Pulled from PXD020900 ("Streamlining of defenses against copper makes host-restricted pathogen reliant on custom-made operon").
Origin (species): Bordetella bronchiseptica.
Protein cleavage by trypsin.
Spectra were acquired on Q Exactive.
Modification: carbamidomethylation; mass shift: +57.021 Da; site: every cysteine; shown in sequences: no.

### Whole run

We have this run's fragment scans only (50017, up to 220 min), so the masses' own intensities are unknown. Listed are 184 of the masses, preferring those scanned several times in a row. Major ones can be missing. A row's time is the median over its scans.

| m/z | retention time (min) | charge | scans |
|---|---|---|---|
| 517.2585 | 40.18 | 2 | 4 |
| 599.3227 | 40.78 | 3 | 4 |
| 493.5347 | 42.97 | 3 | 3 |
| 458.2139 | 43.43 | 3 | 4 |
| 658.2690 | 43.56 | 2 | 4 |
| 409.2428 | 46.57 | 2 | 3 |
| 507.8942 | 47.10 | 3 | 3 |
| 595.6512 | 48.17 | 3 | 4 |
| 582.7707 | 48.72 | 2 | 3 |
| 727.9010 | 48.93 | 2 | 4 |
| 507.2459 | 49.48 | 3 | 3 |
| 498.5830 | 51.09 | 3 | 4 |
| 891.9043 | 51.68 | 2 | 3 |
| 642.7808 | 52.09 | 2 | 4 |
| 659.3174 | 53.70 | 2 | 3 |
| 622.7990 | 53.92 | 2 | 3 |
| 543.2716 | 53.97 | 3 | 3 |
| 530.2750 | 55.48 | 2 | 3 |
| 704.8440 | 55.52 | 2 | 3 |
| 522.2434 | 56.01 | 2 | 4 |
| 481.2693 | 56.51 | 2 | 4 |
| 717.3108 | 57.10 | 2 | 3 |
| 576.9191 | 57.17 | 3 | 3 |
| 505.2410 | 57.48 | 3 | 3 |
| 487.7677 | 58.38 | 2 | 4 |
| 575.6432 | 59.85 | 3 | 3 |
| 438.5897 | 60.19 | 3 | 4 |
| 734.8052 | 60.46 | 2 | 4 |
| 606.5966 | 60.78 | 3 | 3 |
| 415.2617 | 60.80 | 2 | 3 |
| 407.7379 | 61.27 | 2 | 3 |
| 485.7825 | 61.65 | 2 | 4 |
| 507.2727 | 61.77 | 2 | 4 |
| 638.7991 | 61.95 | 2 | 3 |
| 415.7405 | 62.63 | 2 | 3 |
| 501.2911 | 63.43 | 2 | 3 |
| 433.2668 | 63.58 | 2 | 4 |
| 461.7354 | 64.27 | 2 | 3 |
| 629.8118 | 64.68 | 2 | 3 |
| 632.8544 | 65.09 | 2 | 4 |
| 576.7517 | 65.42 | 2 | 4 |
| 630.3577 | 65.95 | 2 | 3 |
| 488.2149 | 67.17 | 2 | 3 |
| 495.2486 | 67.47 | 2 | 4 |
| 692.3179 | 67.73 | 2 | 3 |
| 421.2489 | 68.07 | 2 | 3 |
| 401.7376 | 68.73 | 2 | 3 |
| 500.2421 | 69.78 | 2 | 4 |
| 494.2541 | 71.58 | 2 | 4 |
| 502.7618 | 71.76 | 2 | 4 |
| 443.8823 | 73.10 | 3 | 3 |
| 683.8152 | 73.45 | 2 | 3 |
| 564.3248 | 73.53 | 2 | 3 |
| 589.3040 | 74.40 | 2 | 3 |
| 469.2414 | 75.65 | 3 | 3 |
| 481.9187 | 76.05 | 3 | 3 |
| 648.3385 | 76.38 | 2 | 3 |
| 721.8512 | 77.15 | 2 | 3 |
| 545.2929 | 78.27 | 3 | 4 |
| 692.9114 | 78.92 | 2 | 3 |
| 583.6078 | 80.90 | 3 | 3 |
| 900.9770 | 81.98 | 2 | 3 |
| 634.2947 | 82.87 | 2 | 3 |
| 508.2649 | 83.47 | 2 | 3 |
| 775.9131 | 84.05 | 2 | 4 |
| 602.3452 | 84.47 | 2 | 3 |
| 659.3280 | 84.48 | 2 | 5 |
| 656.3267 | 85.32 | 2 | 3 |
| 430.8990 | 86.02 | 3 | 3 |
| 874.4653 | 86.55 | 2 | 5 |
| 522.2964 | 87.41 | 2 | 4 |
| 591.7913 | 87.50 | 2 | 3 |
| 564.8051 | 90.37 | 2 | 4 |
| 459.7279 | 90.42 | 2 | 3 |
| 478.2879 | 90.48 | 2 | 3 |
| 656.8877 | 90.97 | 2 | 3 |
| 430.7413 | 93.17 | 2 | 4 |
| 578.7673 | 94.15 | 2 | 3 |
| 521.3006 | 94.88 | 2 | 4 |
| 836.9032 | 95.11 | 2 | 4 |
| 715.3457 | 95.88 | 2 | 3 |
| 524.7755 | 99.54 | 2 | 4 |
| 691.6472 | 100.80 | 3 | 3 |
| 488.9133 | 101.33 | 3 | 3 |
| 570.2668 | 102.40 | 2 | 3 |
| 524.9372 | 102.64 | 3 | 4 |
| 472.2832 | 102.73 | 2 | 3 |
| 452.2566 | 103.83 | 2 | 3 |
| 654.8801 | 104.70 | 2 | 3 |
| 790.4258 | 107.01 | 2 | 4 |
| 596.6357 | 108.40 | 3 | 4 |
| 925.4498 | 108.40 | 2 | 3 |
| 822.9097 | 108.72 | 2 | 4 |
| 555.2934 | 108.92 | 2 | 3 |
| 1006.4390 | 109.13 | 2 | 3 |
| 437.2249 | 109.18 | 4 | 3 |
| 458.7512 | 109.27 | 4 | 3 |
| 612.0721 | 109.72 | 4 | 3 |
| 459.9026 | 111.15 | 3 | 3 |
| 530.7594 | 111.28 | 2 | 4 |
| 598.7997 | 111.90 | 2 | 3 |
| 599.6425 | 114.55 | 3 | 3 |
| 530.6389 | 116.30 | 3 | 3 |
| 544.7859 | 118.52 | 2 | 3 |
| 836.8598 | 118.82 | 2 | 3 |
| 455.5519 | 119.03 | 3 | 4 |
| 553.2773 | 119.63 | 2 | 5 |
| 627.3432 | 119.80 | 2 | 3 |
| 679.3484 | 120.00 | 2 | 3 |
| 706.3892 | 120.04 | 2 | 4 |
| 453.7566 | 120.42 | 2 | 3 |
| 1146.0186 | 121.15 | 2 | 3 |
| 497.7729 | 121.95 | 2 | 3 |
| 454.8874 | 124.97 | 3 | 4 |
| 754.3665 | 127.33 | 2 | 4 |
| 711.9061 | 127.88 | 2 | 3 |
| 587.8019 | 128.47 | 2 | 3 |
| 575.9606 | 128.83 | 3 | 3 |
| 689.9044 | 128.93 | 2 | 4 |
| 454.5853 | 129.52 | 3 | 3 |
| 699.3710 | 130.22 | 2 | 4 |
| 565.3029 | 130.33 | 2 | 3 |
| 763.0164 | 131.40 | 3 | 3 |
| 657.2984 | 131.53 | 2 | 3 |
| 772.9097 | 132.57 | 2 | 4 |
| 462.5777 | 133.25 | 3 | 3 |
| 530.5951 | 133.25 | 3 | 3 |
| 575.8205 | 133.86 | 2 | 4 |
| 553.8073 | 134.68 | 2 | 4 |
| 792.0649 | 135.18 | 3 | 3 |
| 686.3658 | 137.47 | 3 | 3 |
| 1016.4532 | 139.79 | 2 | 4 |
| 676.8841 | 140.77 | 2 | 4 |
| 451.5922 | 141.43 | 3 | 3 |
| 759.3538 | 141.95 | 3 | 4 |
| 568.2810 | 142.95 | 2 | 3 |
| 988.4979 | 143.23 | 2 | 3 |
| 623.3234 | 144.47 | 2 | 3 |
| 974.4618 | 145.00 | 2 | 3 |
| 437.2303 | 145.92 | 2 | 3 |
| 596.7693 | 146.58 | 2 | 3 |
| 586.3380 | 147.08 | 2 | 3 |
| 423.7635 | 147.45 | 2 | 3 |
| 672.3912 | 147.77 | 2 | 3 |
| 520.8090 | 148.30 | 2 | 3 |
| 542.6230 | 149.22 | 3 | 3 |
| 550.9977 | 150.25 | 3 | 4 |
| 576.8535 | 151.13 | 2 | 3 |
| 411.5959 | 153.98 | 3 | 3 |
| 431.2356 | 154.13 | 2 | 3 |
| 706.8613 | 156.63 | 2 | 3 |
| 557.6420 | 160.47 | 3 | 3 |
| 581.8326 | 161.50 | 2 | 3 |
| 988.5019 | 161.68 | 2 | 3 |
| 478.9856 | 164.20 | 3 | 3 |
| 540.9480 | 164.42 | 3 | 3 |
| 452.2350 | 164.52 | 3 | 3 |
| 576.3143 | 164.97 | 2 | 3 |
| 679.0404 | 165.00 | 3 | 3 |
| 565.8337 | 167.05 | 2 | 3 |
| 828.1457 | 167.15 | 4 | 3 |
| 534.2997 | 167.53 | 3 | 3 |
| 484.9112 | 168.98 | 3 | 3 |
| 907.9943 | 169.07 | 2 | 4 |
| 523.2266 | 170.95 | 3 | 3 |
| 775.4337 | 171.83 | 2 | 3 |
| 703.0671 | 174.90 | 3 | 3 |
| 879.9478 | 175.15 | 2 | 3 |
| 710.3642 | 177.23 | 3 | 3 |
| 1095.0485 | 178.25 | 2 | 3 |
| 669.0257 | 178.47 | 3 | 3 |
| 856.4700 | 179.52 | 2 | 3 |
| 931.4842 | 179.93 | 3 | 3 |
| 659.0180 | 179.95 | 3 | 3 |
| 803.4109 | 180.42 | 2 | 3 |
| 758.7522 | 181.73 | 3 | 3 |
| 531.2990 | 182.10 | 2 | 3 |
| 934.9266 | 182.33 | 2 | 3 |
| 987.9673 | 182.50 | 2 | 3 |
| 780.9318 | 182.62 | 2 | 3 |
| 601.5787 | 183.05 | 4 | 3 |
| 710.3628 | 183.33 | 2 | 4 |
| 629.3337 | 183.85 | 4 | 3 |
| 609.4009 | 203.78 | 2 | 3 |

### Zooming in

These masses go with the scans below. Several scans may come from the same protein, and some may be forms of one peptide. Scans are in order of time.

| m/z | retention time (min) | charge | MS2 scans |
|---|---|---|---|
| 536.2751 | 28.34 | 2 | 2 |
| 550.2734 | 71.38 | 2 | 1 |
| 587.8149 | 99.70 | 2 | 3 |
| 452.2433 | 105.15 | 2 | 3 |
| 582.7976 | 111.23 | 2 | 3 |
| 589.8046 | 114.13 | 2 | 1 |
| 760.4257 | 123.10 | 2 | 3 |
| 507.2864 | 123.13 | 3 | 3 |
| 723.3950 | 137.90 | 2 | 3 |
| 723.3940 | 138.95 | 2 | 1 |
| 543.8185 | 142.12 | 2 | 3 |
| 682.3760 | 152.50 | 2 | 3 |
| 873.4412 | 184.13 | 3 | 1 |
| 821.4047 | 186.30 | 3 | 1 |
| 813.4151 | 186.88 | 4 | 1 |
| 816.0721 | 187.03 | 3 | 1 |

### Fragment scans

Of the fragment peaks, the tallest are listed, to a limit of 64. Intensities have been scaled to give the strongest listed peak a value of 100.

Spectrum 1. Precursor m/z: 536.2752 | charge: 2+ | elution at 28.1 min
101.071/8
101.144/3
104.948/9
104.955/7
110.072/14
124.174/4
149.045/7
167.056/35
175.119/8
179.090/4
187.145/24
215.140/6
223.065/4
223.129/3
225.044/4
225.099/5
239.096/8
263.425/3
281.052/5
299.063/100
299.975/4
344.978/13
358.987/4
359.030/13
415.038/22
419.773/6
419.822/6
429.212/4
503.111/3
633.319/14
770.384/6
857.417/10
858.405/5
Rank 1: TLSHSELER
ID confidence: 0.99
Peak assignments: 187.15 a2 | 110.07 imm H | 633.32 y5 | 857.42 y7 | 175.12 y1 | 215.14 b2 | 770.38 y6 | 429.21 y7++

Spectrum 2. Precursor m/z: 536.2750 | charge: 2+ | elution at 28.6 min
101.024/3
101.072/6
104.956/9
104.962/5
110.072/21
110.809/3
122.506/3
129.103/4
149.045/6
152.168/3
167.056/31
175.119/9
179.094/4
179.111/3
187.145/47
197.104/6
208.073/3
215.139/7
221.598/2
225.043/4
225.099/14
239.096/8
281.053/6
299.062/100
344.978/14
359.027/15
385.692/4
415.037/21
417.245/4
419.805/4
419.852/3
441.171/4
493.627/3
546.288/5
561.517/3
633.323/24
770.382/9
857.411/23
Same precursor as scan 1. The peaks in common include scan 1's b2, y1, y5, y6 and y7.
Rank 1: TLSHSELER
ID confidence: 0.99
Peak assignments: 187.15 a2 | 633.32 y5 | 857.41 y7 | 110.07 imm H | 175.12 y1 | 770.38 y6 | 215.14 b2 | 546.29 y4 | 441.17 int SHSE | 385.69 y6++ | 417.25 y3

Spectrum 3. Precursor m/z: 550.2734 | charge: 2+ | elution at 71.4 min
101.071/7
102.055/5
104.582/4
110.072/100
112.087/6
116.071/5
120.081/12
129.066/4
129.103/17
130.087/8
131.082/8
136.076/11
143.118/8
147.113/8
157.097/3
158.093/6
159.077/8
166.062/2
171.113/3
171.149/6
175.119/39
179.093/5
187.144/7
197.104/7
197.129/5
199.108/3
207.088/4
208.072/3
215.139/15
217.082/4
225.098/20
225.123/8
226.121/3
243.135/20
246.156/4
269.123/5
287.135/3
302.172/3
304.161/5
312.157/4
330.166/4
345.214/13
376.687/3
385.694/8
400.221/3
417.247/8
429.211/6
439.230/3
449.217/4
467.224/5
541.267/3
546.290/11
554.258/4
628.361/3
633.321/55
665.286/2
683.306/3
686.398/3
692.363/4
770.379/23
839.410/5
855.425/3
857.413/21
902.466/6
Compared with scan 1, this peptide measures about 28.00 Da heavier. The peaks in common include scan 1's y1, y5, y6, y7 and y7++. Moved by the same mass: that scan's b2 to 243.14.
Rank 1: (fo)-TLSHSELER
ID confidence: 0.90
Peak assignments: 110.07 imm H | 633.32 y5 | 175.12 y1 | 770.38 y6 | 857.41 y7 | 243.14 b2 | 225.10 int SH | 215.14 a2 | 546.29 y4 | 417.25 y3 | 225.12 b2-H2O | 385.69 y6++ | 197.10 int SH-CO | 112.09 imm R-NH3 | 429.21 y7++ | 158.09 y1-NH3 | 102.06 a1 | 304.16 y2 | 839.41 y7-H2O | 467.22 b4 | 217.08 int SE | 449.22 b4-H2O | 554.26 b5 | 330.17 b3 | 207.09 int SH-H2O | 312.16 b3-H2O | 287.14 y2-NH3 | 376.69 y6-H2O++ | 439.23 a4 | 683.31 b6 | 541.27 precursor-H2O++ | 302.17 a3 | 400.22 y3-NH3 | 665.29 b6-H2O

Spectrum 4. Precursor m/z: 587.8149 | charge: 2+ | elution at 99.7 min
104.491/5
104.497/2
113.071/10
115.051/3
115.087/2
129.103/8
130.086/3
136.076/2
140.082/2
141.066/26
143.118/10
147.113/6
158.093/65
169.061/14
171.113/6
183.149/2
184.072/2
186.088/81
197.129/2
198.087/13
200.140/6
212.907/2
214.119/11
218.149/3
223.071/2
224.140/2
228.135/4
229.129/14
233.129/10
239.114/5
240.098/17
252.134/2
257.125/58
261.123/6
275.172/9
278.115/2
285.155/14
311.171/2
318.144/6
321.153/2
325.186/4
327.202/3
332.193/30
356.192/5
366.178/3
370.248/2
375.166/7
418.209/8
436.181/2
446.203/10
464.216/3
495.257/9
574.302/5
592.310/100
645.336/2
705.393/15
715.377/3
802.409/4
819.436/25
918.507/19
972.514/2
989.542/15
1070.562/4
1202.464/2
Rank 1: NAAVNLPYGGAK
ID confidence: 0.99
Peak assignments: 592.31 y6 | 186.09 b2 | 158.09 a2 | 257.13 b3 | 332.19 y4 | 819.44 y8 | 918.51 y9 | 240.10 b3-NH3 | 705.39 y7 | 989.54 y10 | 229.13 a3 | 169.06 b2-NH3 | 285.16 int AVN | 214.12 int VN | 446.20 int PYGGA | 143.12 int AV-CO | 233.13 int PY-CO | 495.26 y5 | 275.17 y3 | 129.10 y1-H2O | 375.17 int PYGG | 318.14 int PYG | 200.14 y2-H2O | 261.12 int PY | 147.11 y1 | 171.11 int AV | 239.11 b3-H2O | 356.19 b4 | 802.41 y8-NH3 | 228.14 int NL | 325.19 int NLP | 218.15 y2 | 115.05 int GG | 130.09 y1-NH3 | 327.20 int VNL | 972.51 y10-NH3 | 278.12 int YGG | 136.08 imm Y

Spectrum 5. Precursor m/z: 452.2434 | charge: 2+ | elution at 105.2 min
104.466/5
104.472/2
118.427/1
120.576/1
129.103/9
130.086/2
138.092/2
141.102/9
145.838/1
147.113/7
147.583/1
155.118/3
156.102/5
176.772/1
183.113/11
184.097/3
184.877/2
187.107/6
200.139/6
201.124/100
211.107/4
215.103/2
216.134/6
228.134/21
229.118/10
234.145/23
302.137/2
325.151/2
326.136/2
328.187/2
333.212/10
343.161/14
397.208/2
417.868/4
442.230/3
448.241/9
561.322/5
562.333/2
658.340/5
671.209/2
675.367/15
Rank 1: DLNLDVSK
ID confidence: 0.99
Peak assignments: 201.12 a2 | 234.15 y2 | 228.13 int LN | 675.37 y6 | 343.16 b3 | 229.12 b2 | 333.21 y3 | 448.24 y4 | 129.10 y1-H2O | 147.11 y1 | 216.13 y2-H2O | 200.14 int LN-CO | 187.11 int VS | 658.34 y6-NH3 | 561.32 y5 | 211.11 b2-H2O | 442.23 int NLDV | 326.14 b3-NH3 | 130.09 y1-NH3 | 215.10 int DV | 302.14 int DVS | 325.15 b3-H2O | 328.19 int LDV

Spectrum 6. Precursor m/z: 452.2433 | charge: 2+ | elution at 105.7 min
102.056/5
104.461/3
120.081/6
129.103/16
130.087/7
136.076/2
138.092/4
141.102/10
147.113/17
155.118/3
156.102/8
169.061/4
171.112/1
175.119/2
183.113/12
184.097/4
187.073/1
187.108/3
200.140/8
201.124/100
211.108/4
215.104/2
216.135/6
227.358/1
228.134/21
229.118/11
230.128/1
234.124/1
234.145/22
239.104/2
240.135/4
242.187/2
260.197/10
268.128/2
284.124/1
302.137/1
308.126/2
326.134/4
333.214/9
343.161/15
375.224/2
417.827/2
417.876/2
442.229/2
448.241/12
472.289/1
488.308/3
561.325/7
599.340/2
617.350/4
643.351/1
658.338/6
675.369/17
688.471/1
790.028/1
Same precursor as scan 5. Recurring here: scan 5's b2, b3, y1, y2, y3, y4, y5 and y6.
Rank 1: DLNLDVSK
ID confidence: 0.99
Peak assignments: 201.12 a2 | 234.15 y2 | 228.13 int LN | 675.37 y6 | 147.11 y1 | 129.10 y1-H2O | 343.16 b3 | 448.24 y4 | 229.12 b2 | 333.21 y3 | 200.14 int LN-CO | 130.09 y1-NH3 | 561.33 y5 | 658.34 y6-NH3 | 216.14 y2-H2O | 211.11 b2-H2O | 326.13 b3-NH3 | 187.11 int VS | 442.23 int NLDV | 215.10 int DV | 302.14 int DVS | 284.12 int DVS-H2O

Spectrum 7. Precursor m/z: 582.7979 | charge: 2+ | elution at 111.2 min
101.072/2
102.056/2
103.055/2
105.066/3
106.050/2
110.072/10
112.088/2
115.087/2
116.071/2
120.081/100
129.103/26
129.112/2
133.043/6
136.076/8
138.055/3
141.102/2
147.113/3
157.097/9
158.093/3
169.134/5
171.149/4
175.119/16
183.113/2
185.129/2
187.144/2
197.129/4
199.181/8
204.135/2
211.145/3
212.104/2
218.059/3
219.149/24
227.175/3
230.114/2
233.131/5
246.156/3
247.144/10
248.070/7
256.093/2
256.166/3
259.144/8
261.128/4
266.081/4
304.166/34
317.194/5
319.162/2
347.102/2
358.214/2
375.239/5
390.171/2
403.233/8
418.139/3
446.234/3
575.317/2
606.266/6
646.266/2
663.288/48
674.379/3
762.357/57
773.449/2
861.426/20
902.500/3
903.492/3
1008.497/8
Rank 1: GVFVVGCEAAR
ID confidence: 0.99
Peak assignments: 120.08 imm F | 762.36 y7 | 663.29 y6 | 304.17 b3 | 129.10 a2 | 219.15 int VF-CO | 861.43 y8 | 175.12 y1 | 247.14 int VF | 157.10 b2 | 1008.50 y9 | 403.23 b4 | 606.27 y5 | 133.04 imm C(cam) | 317.19 y3 | 375.24 a4 | 256.17 int VVG | 158.09 y1-NH3 | 446.23 y4 | 218.06 int GC | 246.16 y2 | 418.14 int GCEA | 102.06 imm E | 112.09 imm R-NH3 | 646.27 y6-NH3 | 347.10 int GCE | 129.11 imm R

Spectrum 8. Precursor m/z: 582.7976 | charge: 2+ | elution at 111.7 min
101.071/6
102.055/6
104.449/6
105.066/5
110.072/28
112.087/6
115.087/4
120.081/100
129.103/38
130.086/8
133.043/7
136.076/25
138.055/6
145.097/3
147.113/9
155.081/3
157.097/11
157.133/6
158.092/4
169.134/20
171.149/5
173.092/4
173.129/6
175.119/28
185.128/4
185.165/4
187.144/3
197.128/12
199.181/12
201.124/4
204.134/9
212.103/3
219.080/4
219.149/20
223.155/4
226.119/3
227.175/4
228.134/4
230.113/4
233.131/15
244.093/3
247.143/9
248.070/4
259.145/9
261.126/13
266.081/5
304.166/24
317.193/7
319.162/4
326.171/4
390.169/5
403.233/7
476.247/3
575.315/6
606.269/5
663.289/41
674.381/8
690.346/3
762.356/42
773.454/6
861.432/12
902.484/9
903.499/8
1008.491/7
The same precursor as scan 7. The peaks in common include that scan's b4, y1, y3, y5, y6, y7, y8 and y9.
Rank 1: GVFVVGCEAAR
ID confidence: 0.99
Peak assignments: 120.08 imm F | 762.36 y7 | 663.29 y6 | 129.10 a2 | 175.12 y1 | 304.17 b3 | 219.15 int VF-CO | 861.43 y8 | 157.10 b2 | 247.14 int VF | 133.04 imm C(cam) | 317.19 y3 | 1008.49 y9 | 403.23 b4 | 102.06 imm E | 112.09 imm R-NH3 | 606.27 y5 | 158.09 y1-NH3

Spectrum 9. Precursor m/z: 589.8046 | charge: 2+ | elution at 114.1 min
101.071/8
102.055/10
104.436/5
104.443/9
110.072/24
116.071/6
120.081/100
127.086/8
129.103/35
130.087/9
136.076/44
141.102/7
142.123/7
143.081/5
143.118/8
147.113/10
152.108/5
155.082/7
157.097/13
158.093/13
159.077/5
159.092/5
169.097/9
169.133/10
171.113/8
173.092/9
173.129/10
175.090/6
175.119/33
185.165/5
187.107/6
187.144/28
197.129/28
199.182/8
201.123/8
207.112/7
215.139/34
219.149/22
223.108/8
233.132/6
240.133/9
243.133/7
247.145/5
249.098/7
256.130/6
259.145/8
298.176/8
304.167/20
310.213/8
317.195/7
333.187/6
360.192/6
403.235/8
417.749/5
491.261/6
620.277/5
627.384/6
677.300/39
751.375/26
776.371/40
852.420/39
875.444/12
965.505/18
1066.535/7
Against scan 7, this peptide measures about 14.01 Da heavier. Shared peaks include that scan's b2, b3, b4, y1 and y3. Moved by the same mass: that scan's y5 to 620.28, y6 to 677.30, y7 to 776.37, y8 to 875.44.
Rank 1: GVFVVGCE(me)AAR
ID confidence: 0.90
Peak assignments: 120.08 imm F | 776.37 y7 | 677.30 y6 | 129.10 a2 | 175.12 y1 | 304.17 b3 | 158.09 y1-NH3 | 157.10 b2 | 875.44 y8 | 403.24 b4 | 317.20 y3 | 620.28 y5

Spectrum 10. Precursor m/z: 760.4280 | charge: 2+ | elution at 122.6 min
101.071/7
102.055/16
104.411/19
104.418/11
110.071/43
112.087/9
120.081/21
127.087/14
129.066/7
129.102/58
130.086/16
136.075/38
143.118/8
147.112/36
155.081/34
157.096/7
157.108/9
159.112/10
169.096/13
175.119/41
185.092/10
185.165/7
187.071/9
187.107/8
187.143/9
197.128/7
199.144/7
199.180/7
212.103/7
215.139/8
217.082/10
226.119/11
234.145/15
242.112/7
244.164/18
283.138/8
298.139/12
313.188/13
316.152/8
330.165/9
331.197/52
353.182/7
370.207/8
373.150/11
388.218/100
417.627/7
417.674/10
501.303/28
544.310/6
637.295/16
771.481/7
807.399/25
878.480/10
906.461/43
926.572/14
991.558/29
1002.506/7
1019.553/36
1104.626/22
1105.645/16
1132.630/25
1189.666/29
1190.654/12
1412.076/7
Rank 1: RYTSEIGVIIGPSK
ID confidence: 0.99
Peak assignments: 388.22 y4 | 129.10 y1-H2O | 331.20 y3 | 906.46 b8 | 136.08 imm Y | 147.11 y1 | 1019.55 b9 | 155.08 int GP | 991.56 a9 | 1189.67 b11 | 501.30 y5 | 807.40 b7 | 1132.63 b10 | 102.06 imm E | 130.09 y1-NH3 | 637.30 b5 | 234.15 y2 | 127.09 int GP-CO | 313.19 y3-H2O | 185.09 int PS | 217.08 int SE | 112.09 imm R-NH3 | 330.17 int SEI | 370.21 y4-H2O | 242.11 int GPS | 157.10 int GV

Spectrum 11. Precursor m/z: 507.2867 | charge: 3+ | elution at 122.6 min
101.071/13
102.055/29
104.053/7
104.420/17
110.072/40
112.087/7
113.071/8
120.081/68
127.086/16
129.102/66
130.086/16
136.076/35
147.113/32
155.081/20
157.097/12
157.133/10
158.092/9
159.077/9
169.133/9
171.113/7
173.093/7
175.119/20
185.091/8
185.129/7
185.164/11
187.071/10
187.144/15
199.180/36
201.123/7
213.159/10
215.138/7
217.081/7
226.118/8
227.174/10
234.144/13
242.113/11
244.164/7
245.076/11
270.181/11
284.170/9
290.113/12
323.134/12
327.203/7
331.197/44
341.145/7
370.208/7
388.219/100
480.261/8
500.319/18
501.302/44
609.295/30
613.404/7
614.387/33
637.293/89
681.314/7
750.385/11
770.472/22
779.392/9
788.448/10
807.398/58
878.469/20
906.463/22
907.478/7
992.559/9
Same neutral mass as scan 10, at another charge and at about the same time. Recurring here: that scan's b5, b7, b8, y1, y2, y3, y4 and y5.
Rank 1: RYTSEIGVIIGPSK
ID confidence: 0.99
Peak assignments: 388.22 y4 | 637.29 b5 | 129.10 y1-H2O | 807.40 b7 | 331.20 y3 | 501.30 y5 | 199.18 int II-CO | 136.08 imm Y | 614.39 y6 | 147.11 y1 | 609.30 a5 | 102.06 imm E | 906.46 b8 | 770.47 y8 | 878.47 a8 | 155.08 int GP | 127.09 int GP-CO | 130.09 y1-NH3 | 234.14 y2 | 157.10 y3-H2O++ | 242.11 int GPS | 185.16 int VI-CO | 270.18 int IGV | 227.17 int II | 213.16 int VI | 185.09 int PS | 112.09 imm R-NH3 | 171.11 int IG | 217.08 int SE | 370.21 y4-H2O

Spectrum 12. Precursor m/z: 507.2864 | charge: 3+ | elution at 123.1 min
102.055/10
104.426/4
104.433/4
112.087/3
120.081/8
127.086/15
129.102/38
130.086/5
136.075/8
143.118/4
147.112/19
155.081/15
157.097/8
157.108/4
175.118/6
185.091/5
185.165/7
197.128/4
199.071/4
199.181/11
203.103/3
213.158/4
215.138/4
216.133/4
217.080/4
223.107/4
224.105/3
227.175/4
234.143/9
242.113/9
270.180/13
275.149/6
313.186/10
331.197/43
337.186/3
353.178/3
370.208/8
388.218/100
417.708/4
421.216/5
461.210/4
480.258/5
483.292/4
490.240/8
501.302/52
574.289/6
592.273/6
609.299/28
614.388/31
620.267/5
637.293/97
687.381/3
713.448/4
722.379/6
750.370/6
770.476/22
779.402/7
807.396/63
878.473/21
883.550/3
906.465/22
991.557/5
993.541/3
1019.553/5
The same precursor as scan 11. Recurring here: scan 11's b8, y1, y2, y3, y4, y5, y6 and y8.
Rank 1: RYTSEIGVIIGPSK
ID confidence: 0.99
Peak assignments: 388.22 y4 | 637.29 b5 | 807.40 b7 | 501.30 y5 | 331.20 y3 | 129.10 y1-H2O | 614.39 y6 | 609.30 a5 | 906.47 b8 | 770.48 y8 | 878.47 a8 | 147.11 y1 | 155.08 int GP | 127.09 int GP-CO | 270.18 int IGV | 199.18 int II-CO | 102.06 imm E | 313.19 y3-H2O | 234.14 y2 | 242.11 int GPS | 370.21 y4-H2O | 490.24 b4-H2O | 136.08 imm Y | 157.10 y3-H2O++ | 185.17 int VI-CO | 779.40 a7 | 722.38 a6 | 750.37 b6 | 991.56 a9 | 130.09 y1-NH3 | 185.09 int PS | 421.22 b3 | 620.27 b5-NH3 | 1019.55 b9 | 216.13 y2-H2O | 713.45 y7 | 213.16 int VI | 199.07 int SE-H2O | 227.18 int II | 217.08 int SE | 483.29 y5-H2O | 687.38 b13++ | 224.11 int GPS-H2O | 883.55 y9 | 112.09 imm R-NH3

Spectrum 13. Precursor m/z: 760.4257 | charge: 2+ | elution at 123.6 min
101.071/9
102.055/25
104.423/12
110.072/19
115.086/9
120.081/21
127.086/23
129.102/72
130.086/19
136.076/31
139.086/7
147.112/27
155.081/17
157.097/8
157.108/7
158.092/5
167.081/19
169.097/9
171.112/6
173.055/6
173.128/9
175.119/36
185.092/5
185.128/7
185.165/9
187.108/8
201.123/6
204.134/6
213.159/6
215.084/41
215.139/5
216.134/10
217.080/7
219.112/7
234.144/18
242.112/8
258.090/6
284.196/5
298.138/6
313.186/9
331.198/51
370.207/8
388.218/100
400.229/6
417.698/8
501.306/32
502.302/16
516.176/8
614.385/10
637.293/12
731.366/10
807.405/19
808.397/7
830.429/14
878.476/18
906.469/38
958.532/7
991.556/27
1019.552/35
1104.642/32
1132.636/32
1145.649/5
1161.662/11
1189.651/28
The same neutral mass as scan 12, at another charge and at about the same time. The peaks in common include that scan's b8, b9, y1, y2, y3, y4, y5 and y6.
Rank 1: RYTSEIGVIIGPSK
ID confidence: 0.99
Peak assignments: 388.22 y4 | 129.10 y1-H2O | 331.20 y3 | 906.47 b8 | 1019.55 b9 | 501.31 y5 | 1104.64 a10 | 1132.64 b10 | 136.08 imm Y | 1189.65 b11 | 147.11 y1 | 991.56 a9 | 102.06 imm E | 127.09 int GP-CO | 807.41 b7 | 167.08 int PS-H2O | 130.09 y1-NH3 | 878.48 a8 | 234.14 y2 | 155.08 int GP | 637.29 b5 | 1161.66 a11 | 216.13 y2-H2O | 614.39 y6 | 313.19 y3-H2O | 185.17 int VI-CO | 242.11 int GPS | 157.10 int GV | 370.21 y4-H2O | 217.08 int SE | 171.11 int IG | 213.16 int VI | 284.20 int IIG | 185.09 int PS

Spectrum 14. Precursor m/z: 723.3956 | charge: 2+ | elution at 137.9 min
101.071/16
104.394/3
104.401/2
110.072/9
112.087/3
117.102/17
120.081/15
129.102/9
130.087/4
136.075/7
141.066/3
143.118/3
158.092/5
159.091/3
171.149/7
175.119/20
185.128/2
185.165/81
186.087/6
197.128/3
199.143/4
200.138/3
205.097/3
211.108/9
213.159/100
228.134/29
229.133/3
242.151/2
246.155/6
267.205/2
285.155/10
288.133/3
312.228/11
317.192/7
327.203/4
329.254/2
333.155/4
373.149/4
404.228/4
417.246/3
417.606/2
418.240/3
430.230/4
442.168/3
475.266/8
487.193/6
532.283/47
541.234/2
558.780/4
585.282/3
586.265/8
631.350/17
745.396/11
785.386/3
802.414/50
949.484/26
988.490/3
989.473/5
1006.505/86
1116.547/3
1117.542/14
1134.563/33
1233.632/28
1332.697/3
Rank 1: IVVQGFGNVGGTAAR
ID confidence: 0.99
Peak assignments: 213.16 b2 | 1006.51 y11 | 185.17 a2 | 802.41 y9 | 532.28 y6 | 1134.56 y12 | 228.13 int VQ | 1233.63 y13 | 949.48 y10 | 175.12 y1 | 631.35 y7 | 101.07 imm Q | 120.08 imm F | 1117.54 y12-NH3 | 312.23 b3 | 745.40 y8 | 285.16 int VQG | 475.27 y5 | 317.19 y3 | 171.15 int VV-CO | 186.09 int QG | 246.16 y2 | 158.09 y1-NH3 | 989.47 y11-NH3 | 199.14 int VV | 558.78 y12-H2O++ | 327.20 int VVQ | 333.16 int QGF | 205.10 int GF | 785.39 y9-NH3 | 1116.55 y12-H2O | 200.14 int VQ-CO | 418.24 y4 | 112.09 imm R-NH3 | 988.49 y11-H2O | 1332.70 y14

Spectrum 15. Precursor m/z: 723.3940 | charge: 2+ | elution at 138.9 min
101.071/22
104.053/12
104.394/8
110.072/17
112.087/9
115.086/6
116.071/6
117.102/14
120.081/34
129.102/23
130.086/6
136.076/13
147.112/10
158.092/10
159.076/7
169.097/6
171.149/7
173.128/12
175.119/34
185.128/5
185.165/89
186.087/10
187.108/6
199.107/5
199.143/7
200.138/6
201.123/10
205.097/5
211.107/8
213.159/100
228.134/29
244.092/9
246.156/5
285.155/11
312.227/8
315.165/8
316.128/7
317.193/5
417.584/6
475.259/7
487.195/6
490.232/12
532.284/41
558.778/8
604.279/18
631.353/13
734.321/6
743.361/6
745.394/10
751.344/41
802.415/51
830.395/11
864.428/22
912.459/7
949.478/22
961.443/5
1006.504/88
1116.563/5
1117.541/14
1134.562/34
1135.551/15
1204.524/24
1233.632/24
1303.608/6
The same precursor as scan 14. Recurring here: that scan's y6, y7, y8, y9, y10, y11, y12 and y13.
Rank 1: IVVQGFGNVGGTAAR
ID confidence: 0.99
Peak assignments: 213.16 b2 | 185.17 a2 | 1006.50 y11 | 802.42 y9 | 532.28 y6 | 175.12 y1 | 1134.56 y12 | 120.08 imm F | 228.13 int VQ | 1233.63 y13 | 101.07 imm Q | 949.48 y10 | 1117.54 y12-NH3 | 631.35 y7 | 285.16 int VQG | 186.09 int QG | 158.09 y1-NH3 | 745.39 y8 | 112.09 imm R-NH3 | 312.23 b3 | 315.17 int VGGT | 558.78 y12-H2O++ | 199.14 int VV | 475.26 y5 | 159.08 int GT | 171.15 int VV-CO | 200.14 int VQ-CO | 205.10 int GF | 317.19 y3 | 246.16 y2

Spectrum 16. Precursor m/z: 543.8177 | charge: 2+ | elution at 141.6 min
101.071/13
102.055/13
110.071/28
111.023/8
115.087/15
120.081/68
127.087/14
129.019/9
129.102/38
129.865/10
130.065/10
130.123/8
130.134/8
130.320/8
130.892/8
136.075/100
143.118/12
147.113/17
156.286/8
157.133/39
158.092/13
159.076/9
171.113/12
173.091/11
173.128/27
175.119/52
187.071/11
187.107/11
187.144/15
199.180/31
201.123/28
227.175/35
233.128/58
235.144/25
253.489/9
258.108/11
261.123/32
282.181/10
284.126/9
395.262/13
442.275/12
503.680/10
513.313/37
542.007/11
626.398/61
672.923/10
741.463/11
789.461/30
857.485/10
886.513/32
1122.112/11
Rank 1: VTPYLGPLAR
ID confidence: 0.99
Peak assignments: 136.08 imm Y | 626.40 y6 | 175.12 y1 | 513.31 y5 | 886.51 y8 | 789.46 y7 | 201.12 b2 | 173.13 a2 | 158.09 y1-NH3 | 282.18 int PLA

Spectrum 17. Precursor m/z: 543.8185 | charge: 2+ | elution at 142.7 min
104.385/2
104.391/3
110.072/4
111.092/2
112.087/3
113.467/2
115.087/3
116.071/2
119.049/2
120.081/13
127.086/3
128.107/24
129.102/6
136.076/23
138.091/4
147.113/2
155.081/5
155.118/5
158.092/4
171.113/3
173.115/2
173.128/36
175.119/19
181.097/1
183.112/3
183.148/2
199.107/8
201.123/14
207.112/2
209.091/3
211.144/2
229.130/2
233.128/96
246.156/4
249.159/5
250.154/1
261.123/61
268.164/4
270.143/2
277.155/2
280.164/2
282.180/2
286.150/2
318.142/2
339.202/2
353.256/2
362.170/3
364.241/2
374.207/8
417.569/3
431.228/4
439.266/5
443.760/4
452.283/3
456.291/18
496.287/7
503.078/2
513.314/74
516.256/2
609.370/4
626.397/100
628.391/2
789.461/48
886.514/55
The same precursor as scan 16. Recurring here: that scan's b2, y1, y5, y6, y7 and y8.
Rank 1: VTPYLGPLAR
ID confidence: 0.99
Peak assignments: 626.40 y6 | 233.13 int PY-CO | 513.31 y5 | 261.12 int PY | 886.51 y8 | 789.46 y7 | 173.13 a2 | 136.08 imm Y | 175.12 y1 | 456.29 y4 | 201.12 b2 | 374.21 int PYL | 199.11 int TP | 496.29 y5-NH3 | 249.16 int YL-CO | 439.27 y4-NH3 | 155.08 int GP | 431.23 int PYLG | 268.16 int LGP | 443.76 y8++ | 246.16 y2 | 158.09 y1-NH3 | 609.37 y6-NH3 | 127.09 int GP-CO | 362.17 int TPY | 112.09 imm R-NH3 | 171.11 int LG | 183.11 b2-H2O | 282.18 int PLA | 211.14 int PL | 229.13 y2-NH3 | 277.16 int YL | 339.20 int GPLA | 280.16 b3-H2O | 183.15 int PL-CO | 181.10 int TP-H2O

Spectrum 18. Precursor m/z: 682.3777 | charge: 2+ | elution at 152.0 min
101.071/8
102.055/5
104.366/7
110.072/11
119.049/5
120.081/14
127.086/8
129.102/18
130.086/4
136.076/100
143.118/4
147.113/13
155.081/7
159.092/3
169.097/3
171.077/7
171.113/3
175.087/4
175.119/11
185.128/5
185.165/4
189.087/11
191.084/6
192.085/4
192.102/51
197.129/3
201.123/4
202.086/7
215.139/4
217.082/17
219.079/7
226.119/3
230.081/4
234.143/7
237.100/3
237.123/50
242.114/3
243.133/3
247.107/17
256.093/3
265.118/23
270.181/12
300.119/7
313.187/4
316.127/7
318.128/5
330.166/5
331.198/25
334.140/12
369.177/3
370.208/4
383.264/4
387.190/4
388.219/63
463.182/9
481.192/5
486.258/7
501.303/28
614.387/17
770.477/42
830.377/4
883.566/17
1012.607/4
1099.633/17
Relative to scan 13, the neutral mass is about 156.10 Da lighter. The peaks in common include that scan's y1, y2, y3, y4, y5 and y6. Shifted by that mass: that scan's b5 to 481.19 (b4 here).
Rank 1: YTSEIGVIIGPSK
ID confidence: 0.99
Peak assignments: 136.08 imm Y | 388.22 y4 | 237.12 a2 | 770.48 y8 | 501.30 y5 | 331.20 y3 | 265.12 b2 | 129.10 y1-H2O | 1099.63 y11 | 883.57 y9 | 217.08 int SE | 247.11 b2-H2O | 614.39 y6 | 147.11 y1 | 334.14 b3-H2O | 270.18 int IGV | 189.09 int TS | 463.18 b4-H2O | 127.09 int GP-CO | 171.08 int TS-H2O | 234.14 y2 | 300.12 int TSE-H2O | 155.08 int GP | 330.17 int SEI | 318.13 int TSE | 481.19 b4 | 102.06 imm E | 143.12 int IG-CO | 130.09 y1-NH3 | 1012.61 y10 | 387.19 int SEIG | 383.26 int IGVI | 313.19 y3-H2O | 370.21 y4-H2O | 215.14 int EI-CO | 242.11 int GPS | 171.11 int IG | 243.13 int EI

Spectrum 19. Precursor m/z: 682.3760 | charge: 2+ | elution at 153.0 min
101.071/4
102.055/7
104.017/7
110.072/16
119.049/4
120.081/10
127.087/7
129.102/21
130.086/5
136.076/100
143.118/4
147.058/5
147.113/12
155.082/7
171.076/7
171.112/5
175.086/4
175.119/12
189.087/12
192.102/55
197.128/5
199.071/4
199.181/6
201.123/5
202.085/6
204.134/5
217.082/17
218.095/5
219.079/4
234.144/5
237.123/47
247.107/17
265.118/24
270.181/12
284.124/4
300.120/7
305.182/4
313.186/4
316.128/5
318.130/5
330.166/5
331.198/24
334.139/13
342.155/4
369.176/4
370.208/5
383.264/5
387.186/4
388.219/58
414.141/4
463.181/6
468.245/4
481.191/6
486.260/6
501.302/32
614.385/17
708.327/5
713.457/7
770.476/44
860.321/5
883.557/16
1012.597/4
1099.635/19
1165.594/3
The same precursor as scan 18. The peaks in common include that scan's y3, y4, y5, y6, y8, y9, y10 and y11.
Rank 1: YTSEIGVIIGPSK
ID confidence: 0.99
Peak assignments: 136.08 imm Y | 388.22 y4 | 237.12 a2 | 770.48 y8 | 501.30 y5 | 265.12 b2 | 331.20 y3 | 129.10 y1-H2O | 1099.64 y11 | 217.08 int SE | 247.11 b2-H2O | 614.39 y6 | 883.56 y9 | 334.14 b3-H2O | 147.11 y1 | 189.09 int TS | 270.18 int IGV | 171.08 int TS-H2O | 127.09 int GP-CO | 300.12 int TSE-H2O | 155.08 int GP | 713.46 y7 | 102.06 imm E | 463.18 b4-H2O | 481.19 b4 | 318.13 int TSE | 370.21 y4-H2O | 234.14 y2 | 330.17 int SEI | 130.09 y1-NH3 | 383.26 int IGVI | 171.11 int IG | 199.07 int SE-H2O | 143.12 int IG-CO | 313.19 y3-H2O | 387.19 int SEIG | 1012.60 y10

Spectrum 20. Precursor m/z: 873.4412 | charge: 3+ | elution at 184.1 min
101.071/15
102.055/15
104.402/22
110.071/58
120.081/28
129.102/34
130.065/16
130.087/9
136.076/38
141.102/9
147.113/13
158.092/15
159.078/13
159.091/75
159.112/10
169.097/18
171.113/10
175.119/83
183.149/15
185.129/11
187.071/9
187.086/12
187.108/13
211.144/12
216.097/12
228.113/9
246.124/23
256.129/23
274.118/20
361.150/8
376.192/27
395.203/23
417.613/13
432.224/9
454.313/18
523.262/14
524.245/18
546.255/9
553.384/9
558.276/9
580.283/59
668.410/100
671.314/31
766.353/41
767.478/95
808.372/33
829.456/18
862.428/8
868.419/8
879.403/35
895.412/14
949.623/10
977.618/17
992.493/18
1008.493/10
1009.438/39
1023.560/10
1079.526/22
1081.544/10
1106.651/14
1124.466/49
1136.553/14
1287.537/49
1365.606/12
Rank 1: RALIVDVPIEM(ox)DNGSIAHFEGYR
ID confidence: 0.99
Peak assignments: 668.41 b6 | 767.48 b7 | 175.12 y1 | 110.07 imm H | 136.08 imm Y | 879.40 y7 | 808.37 y6 | 671.31 y5 | 120.08 imm F | 395.20 y3 | 1079.53 y9 | 524.25 y4 | 992.49 y8 | 454.31 b4 | 977.62 b9 | 158.09 y1-NH3 | 102.06 imm E | 183.15 int PI-CO | 1136.55 y10 | 1106.65 b10 | 159.08 int EG-CO | 211.14 int PI | 1365.61 y12 | 185.13 int AL | 949.62 a9 | 187.07 int EG | 553.38 b5
Looks chimeric with: VSSWYDNEWGFSNR, charge 2, m/z 873.88; its peaks: 187.11 b2 | 376.19 y3 | 523.26 y4 | 580.28 y5 | 1124.47 y9 | 1287.54 y10

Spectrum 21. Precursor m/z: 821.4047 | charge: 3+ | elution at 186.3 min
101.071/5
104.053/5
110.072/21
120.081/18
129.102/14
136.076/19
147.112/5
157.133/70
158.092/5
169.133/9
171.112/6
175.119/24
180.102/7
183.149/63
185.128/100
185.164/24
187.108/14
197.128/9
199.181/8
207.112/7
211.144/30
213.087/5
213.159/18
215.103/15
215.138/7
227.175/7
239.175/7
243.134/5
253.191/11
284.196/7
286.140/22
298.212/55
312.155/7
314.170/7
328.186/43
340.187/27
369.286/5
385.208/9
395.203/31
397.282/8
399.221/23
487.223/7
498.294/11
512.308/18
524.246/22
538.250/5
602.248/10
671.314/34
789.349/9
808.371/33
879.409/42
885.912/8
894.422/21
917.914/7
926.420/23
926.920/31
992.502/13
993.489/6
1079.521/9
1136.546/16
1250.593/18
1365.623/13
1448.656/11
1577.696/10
Compared with scan 20, this peptide measures about 156.11 Da lighter. Recurring here: scan 20's y4, y5, y6, y7, y8, y9, y10 and y12. Moved by the same mass: scan 20's b5 to 397.28 (b4 here), b6 to 512.31 (b5 here).
Rank 1: ALIVDVPIEM(ox)DNGSIAHFEGYR
ID confidence: 0.99
Peak assignments: 185.13 b2 | 157.13 a2 | 183.15 int PI-CO | 298.21 b3 | 328.19 int IVD | 879.41 y7 | 671.31 y5 | 808.37 y6 | 926.92 y16++ M+1 | 395.20 y3 | 211.14 int PI | 340.19 int PIE | 175.12 y1 | 185.16 int IV-CO | 926.42 y16++ | 524.25 y4 | 110.07 imm H | 894.42 y16-CH4SO++ | 136.08 imm Y | 1250.59 y11 | 512.31 b5 | 120.08 imm F | 213.16 int IV | 1136.55 y10 | 215.10 int VD | 187.11 int VD-CO | 1365.62 y12 | 992.50 y8 | 1448.66 y13-CH4SO | 1577.70 y14-CH4SO | 602.25 int PIEM(ox)D | 169.13 int VP-CO | 197.13 int VP | 1079.52 y9 | 397.28 b4 | 199.18 int LI-CO | 314.17 int VDV | 917.91 y16-NH3++ | 487.22 int PIEM(ox) | 215.14 int IE-CO | 227.18 int LI | 312.16 int DVP | 369.29 a4 | 104.05 imm M | 243.13 int IE | 158.09 y1-NH3

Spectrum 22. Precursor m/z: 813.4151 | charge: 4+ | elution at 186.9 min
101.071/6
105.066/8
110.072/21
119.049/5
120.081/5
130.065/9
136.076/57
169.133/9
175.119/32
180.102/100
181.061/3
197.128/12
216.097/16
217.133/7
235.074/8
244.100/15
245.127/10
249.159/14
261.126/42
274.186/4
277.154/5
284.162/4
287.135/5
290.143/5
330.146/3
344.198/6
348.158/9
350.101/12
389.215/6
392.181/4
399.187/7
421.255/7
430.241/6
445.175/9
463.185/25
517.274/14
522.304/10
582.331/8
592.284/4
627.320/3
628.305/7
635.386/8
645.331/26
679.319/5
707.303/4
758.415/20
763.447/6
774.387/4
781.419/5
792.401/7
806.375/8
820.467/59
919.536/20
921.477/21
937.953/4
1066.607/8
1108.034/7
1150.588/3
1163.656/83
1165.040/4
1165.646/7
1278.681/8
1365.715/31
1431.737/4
Rank 1: SQAPAHSLPSYLDAEHLGPWGIYLQQVDR at M+2
ID confidence: 0.99
Peak assignments: 136.08 imm Y | 175.12 y1 | 645.33 y5 | 110.07 imm H | 921.48 y7 | 758.42 y6 | 216.10 b2 | 517.27 y4 | 348.16 int PSY | 792.40 b8 | 1108.03 b21++ | 628.31 y5-NH3 | 101.07 imm Q | 389.22 y3 | 679.32 b7 | 290.14 y2 | 287.14 b3 | 937.95 b18++ | 1431.74 y12 | 392.18 int YLD | 592.28 b6 | 774.39 b8-H2O | 627.32 y5-H2O | 330.15 int PSY-H2O

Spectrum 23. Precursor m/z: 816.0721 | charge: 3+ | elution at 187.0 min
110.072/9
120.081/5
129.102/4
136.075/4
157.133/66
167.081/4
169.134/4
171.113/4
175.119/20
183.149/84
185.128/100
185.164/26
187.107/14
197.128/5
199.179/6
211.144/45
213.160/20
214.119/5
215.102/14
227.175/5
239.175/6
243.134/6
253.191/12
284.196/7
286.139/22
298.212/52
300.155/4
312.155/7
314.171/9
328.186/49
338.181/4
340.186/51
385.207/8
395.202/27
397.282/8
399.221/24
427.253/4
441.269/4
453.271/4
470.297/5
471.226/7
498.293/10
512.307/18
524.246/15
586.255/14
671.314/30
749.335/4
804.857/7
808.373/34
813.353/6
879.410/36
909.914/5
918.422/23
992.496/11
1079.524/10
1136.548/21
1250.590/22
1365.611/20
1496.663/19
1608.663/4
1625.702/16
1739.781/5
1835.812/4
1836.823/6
Compared with scan 21, this peptide measures about 16.00 Da lighter. Shared peaks include scan 21's y5, y6, y7, y8, y9, y10, y11 and y12. Moved by the same mass, divided by the ion's charge: that scan's y16++ to 918.42.
Rank 1: ALIVDVPIEMDNGSIAHFEGYR
ID confidence: 0.99
Peak assignments: 185.13 b2 | 183.15 int PI-CO | 157.13 a2 | 298.21 b3 | 340.19 int PIE | 328.19 int IVD | 211.14 int PI | 879.41 y7 | 808.37 y6 | 671.31 y5 | 395.20 y3 | 185.16 int IV-CO | 918.42 y16++ | 1250.59 y11 | 1136.55 y10 | 1365.61 y12 | 175.12 y1 | 213.16 int IV | 1496.66 y13 | 512.31 b5 | 1625.70 y14 | 524.25 y4 | 187.11 int VD-CO | 215.10 int VD | 586.26 int PIEMD | 992.50 y8 | 1079.52 y9 | 110.07 imm H | 314.17 int VDV | 397.28 b4 | 471.23 int PIEM | 312.16 int DVP | 243.13 int IE | 813.35 y14++ | 199.18 int LI-CO | 197.13 int VP | 227.18 int LI | 909.91 y16-NH3++ | 120.08 imm F | 136.08 imm Y | 169.13 int VP-CO | 338.18 y2 | 441.27 int LIVD | 427.25 int IVDV | 1608.66 y14-NH3

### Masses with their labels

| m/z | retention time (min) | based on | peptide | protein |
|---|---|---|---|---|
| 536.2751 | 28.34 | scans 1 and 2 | TLSHSELER | gdhA |
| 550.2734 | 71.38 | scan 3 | (fo)-TLSHSELER | gdhA |
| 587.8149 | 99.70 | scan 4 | NAAVNLPYGGAK | gdhA |
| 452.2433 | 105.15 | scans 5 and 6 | DLNLDVSK | gdhA |
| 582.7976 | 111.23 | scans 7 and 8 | GVFVVGCEAAR | gdhA |
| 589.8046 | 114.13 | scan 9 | GVFVVGCE(me)AAR | gdhA |
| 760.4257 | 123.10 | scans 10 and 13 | RYTSEIGVIIGPSK | gdhA |
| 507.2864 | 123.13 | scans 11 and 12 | RYTSEIGVIIGPSK | gdhA |
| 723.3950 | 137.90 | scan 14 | IVVQGFGNVGGTAAR | gdhA |
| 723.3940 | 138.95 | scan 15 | IVVQGFGNVGGTAAR | gdhA |
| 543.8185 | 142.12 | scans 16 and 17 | VTPYLGPLAR | gdhA |
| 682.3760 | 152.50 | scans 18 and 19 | YTSEIGVIIGPSK | gdhA |
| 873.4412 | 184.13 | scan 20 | RALIVDVPIEM(ox)DNGSIAHFEGYR | gdhA |
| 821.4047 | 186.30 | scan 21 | ALIVDVPIEM(ox)DNGSIAHFEGYR | gdhA |
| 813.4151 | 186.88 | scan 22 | SQAPAHSLPSYLDAEHLGPWGIYLQQVDR at M+2 | gdhA |
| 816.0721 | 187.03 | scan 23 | ALIVDVPIEMDNGSIAHFEGYR | gdhA |

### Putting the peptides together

- Scans 1, 2, 3, 4, 5, 6, 7, 8, 9, 10, 11, 12, 13, 14, 15, 16, 17, 18, 19, 20, 21, 22 and 23: 11 peptides of Glutamate dehydrogenase (gdhA, A0ABR4RHF3). These scans cover residues 2-40, 50-72, 108-119, 128-136, 140-153, 206-224 and 227-241 of its 429 residues.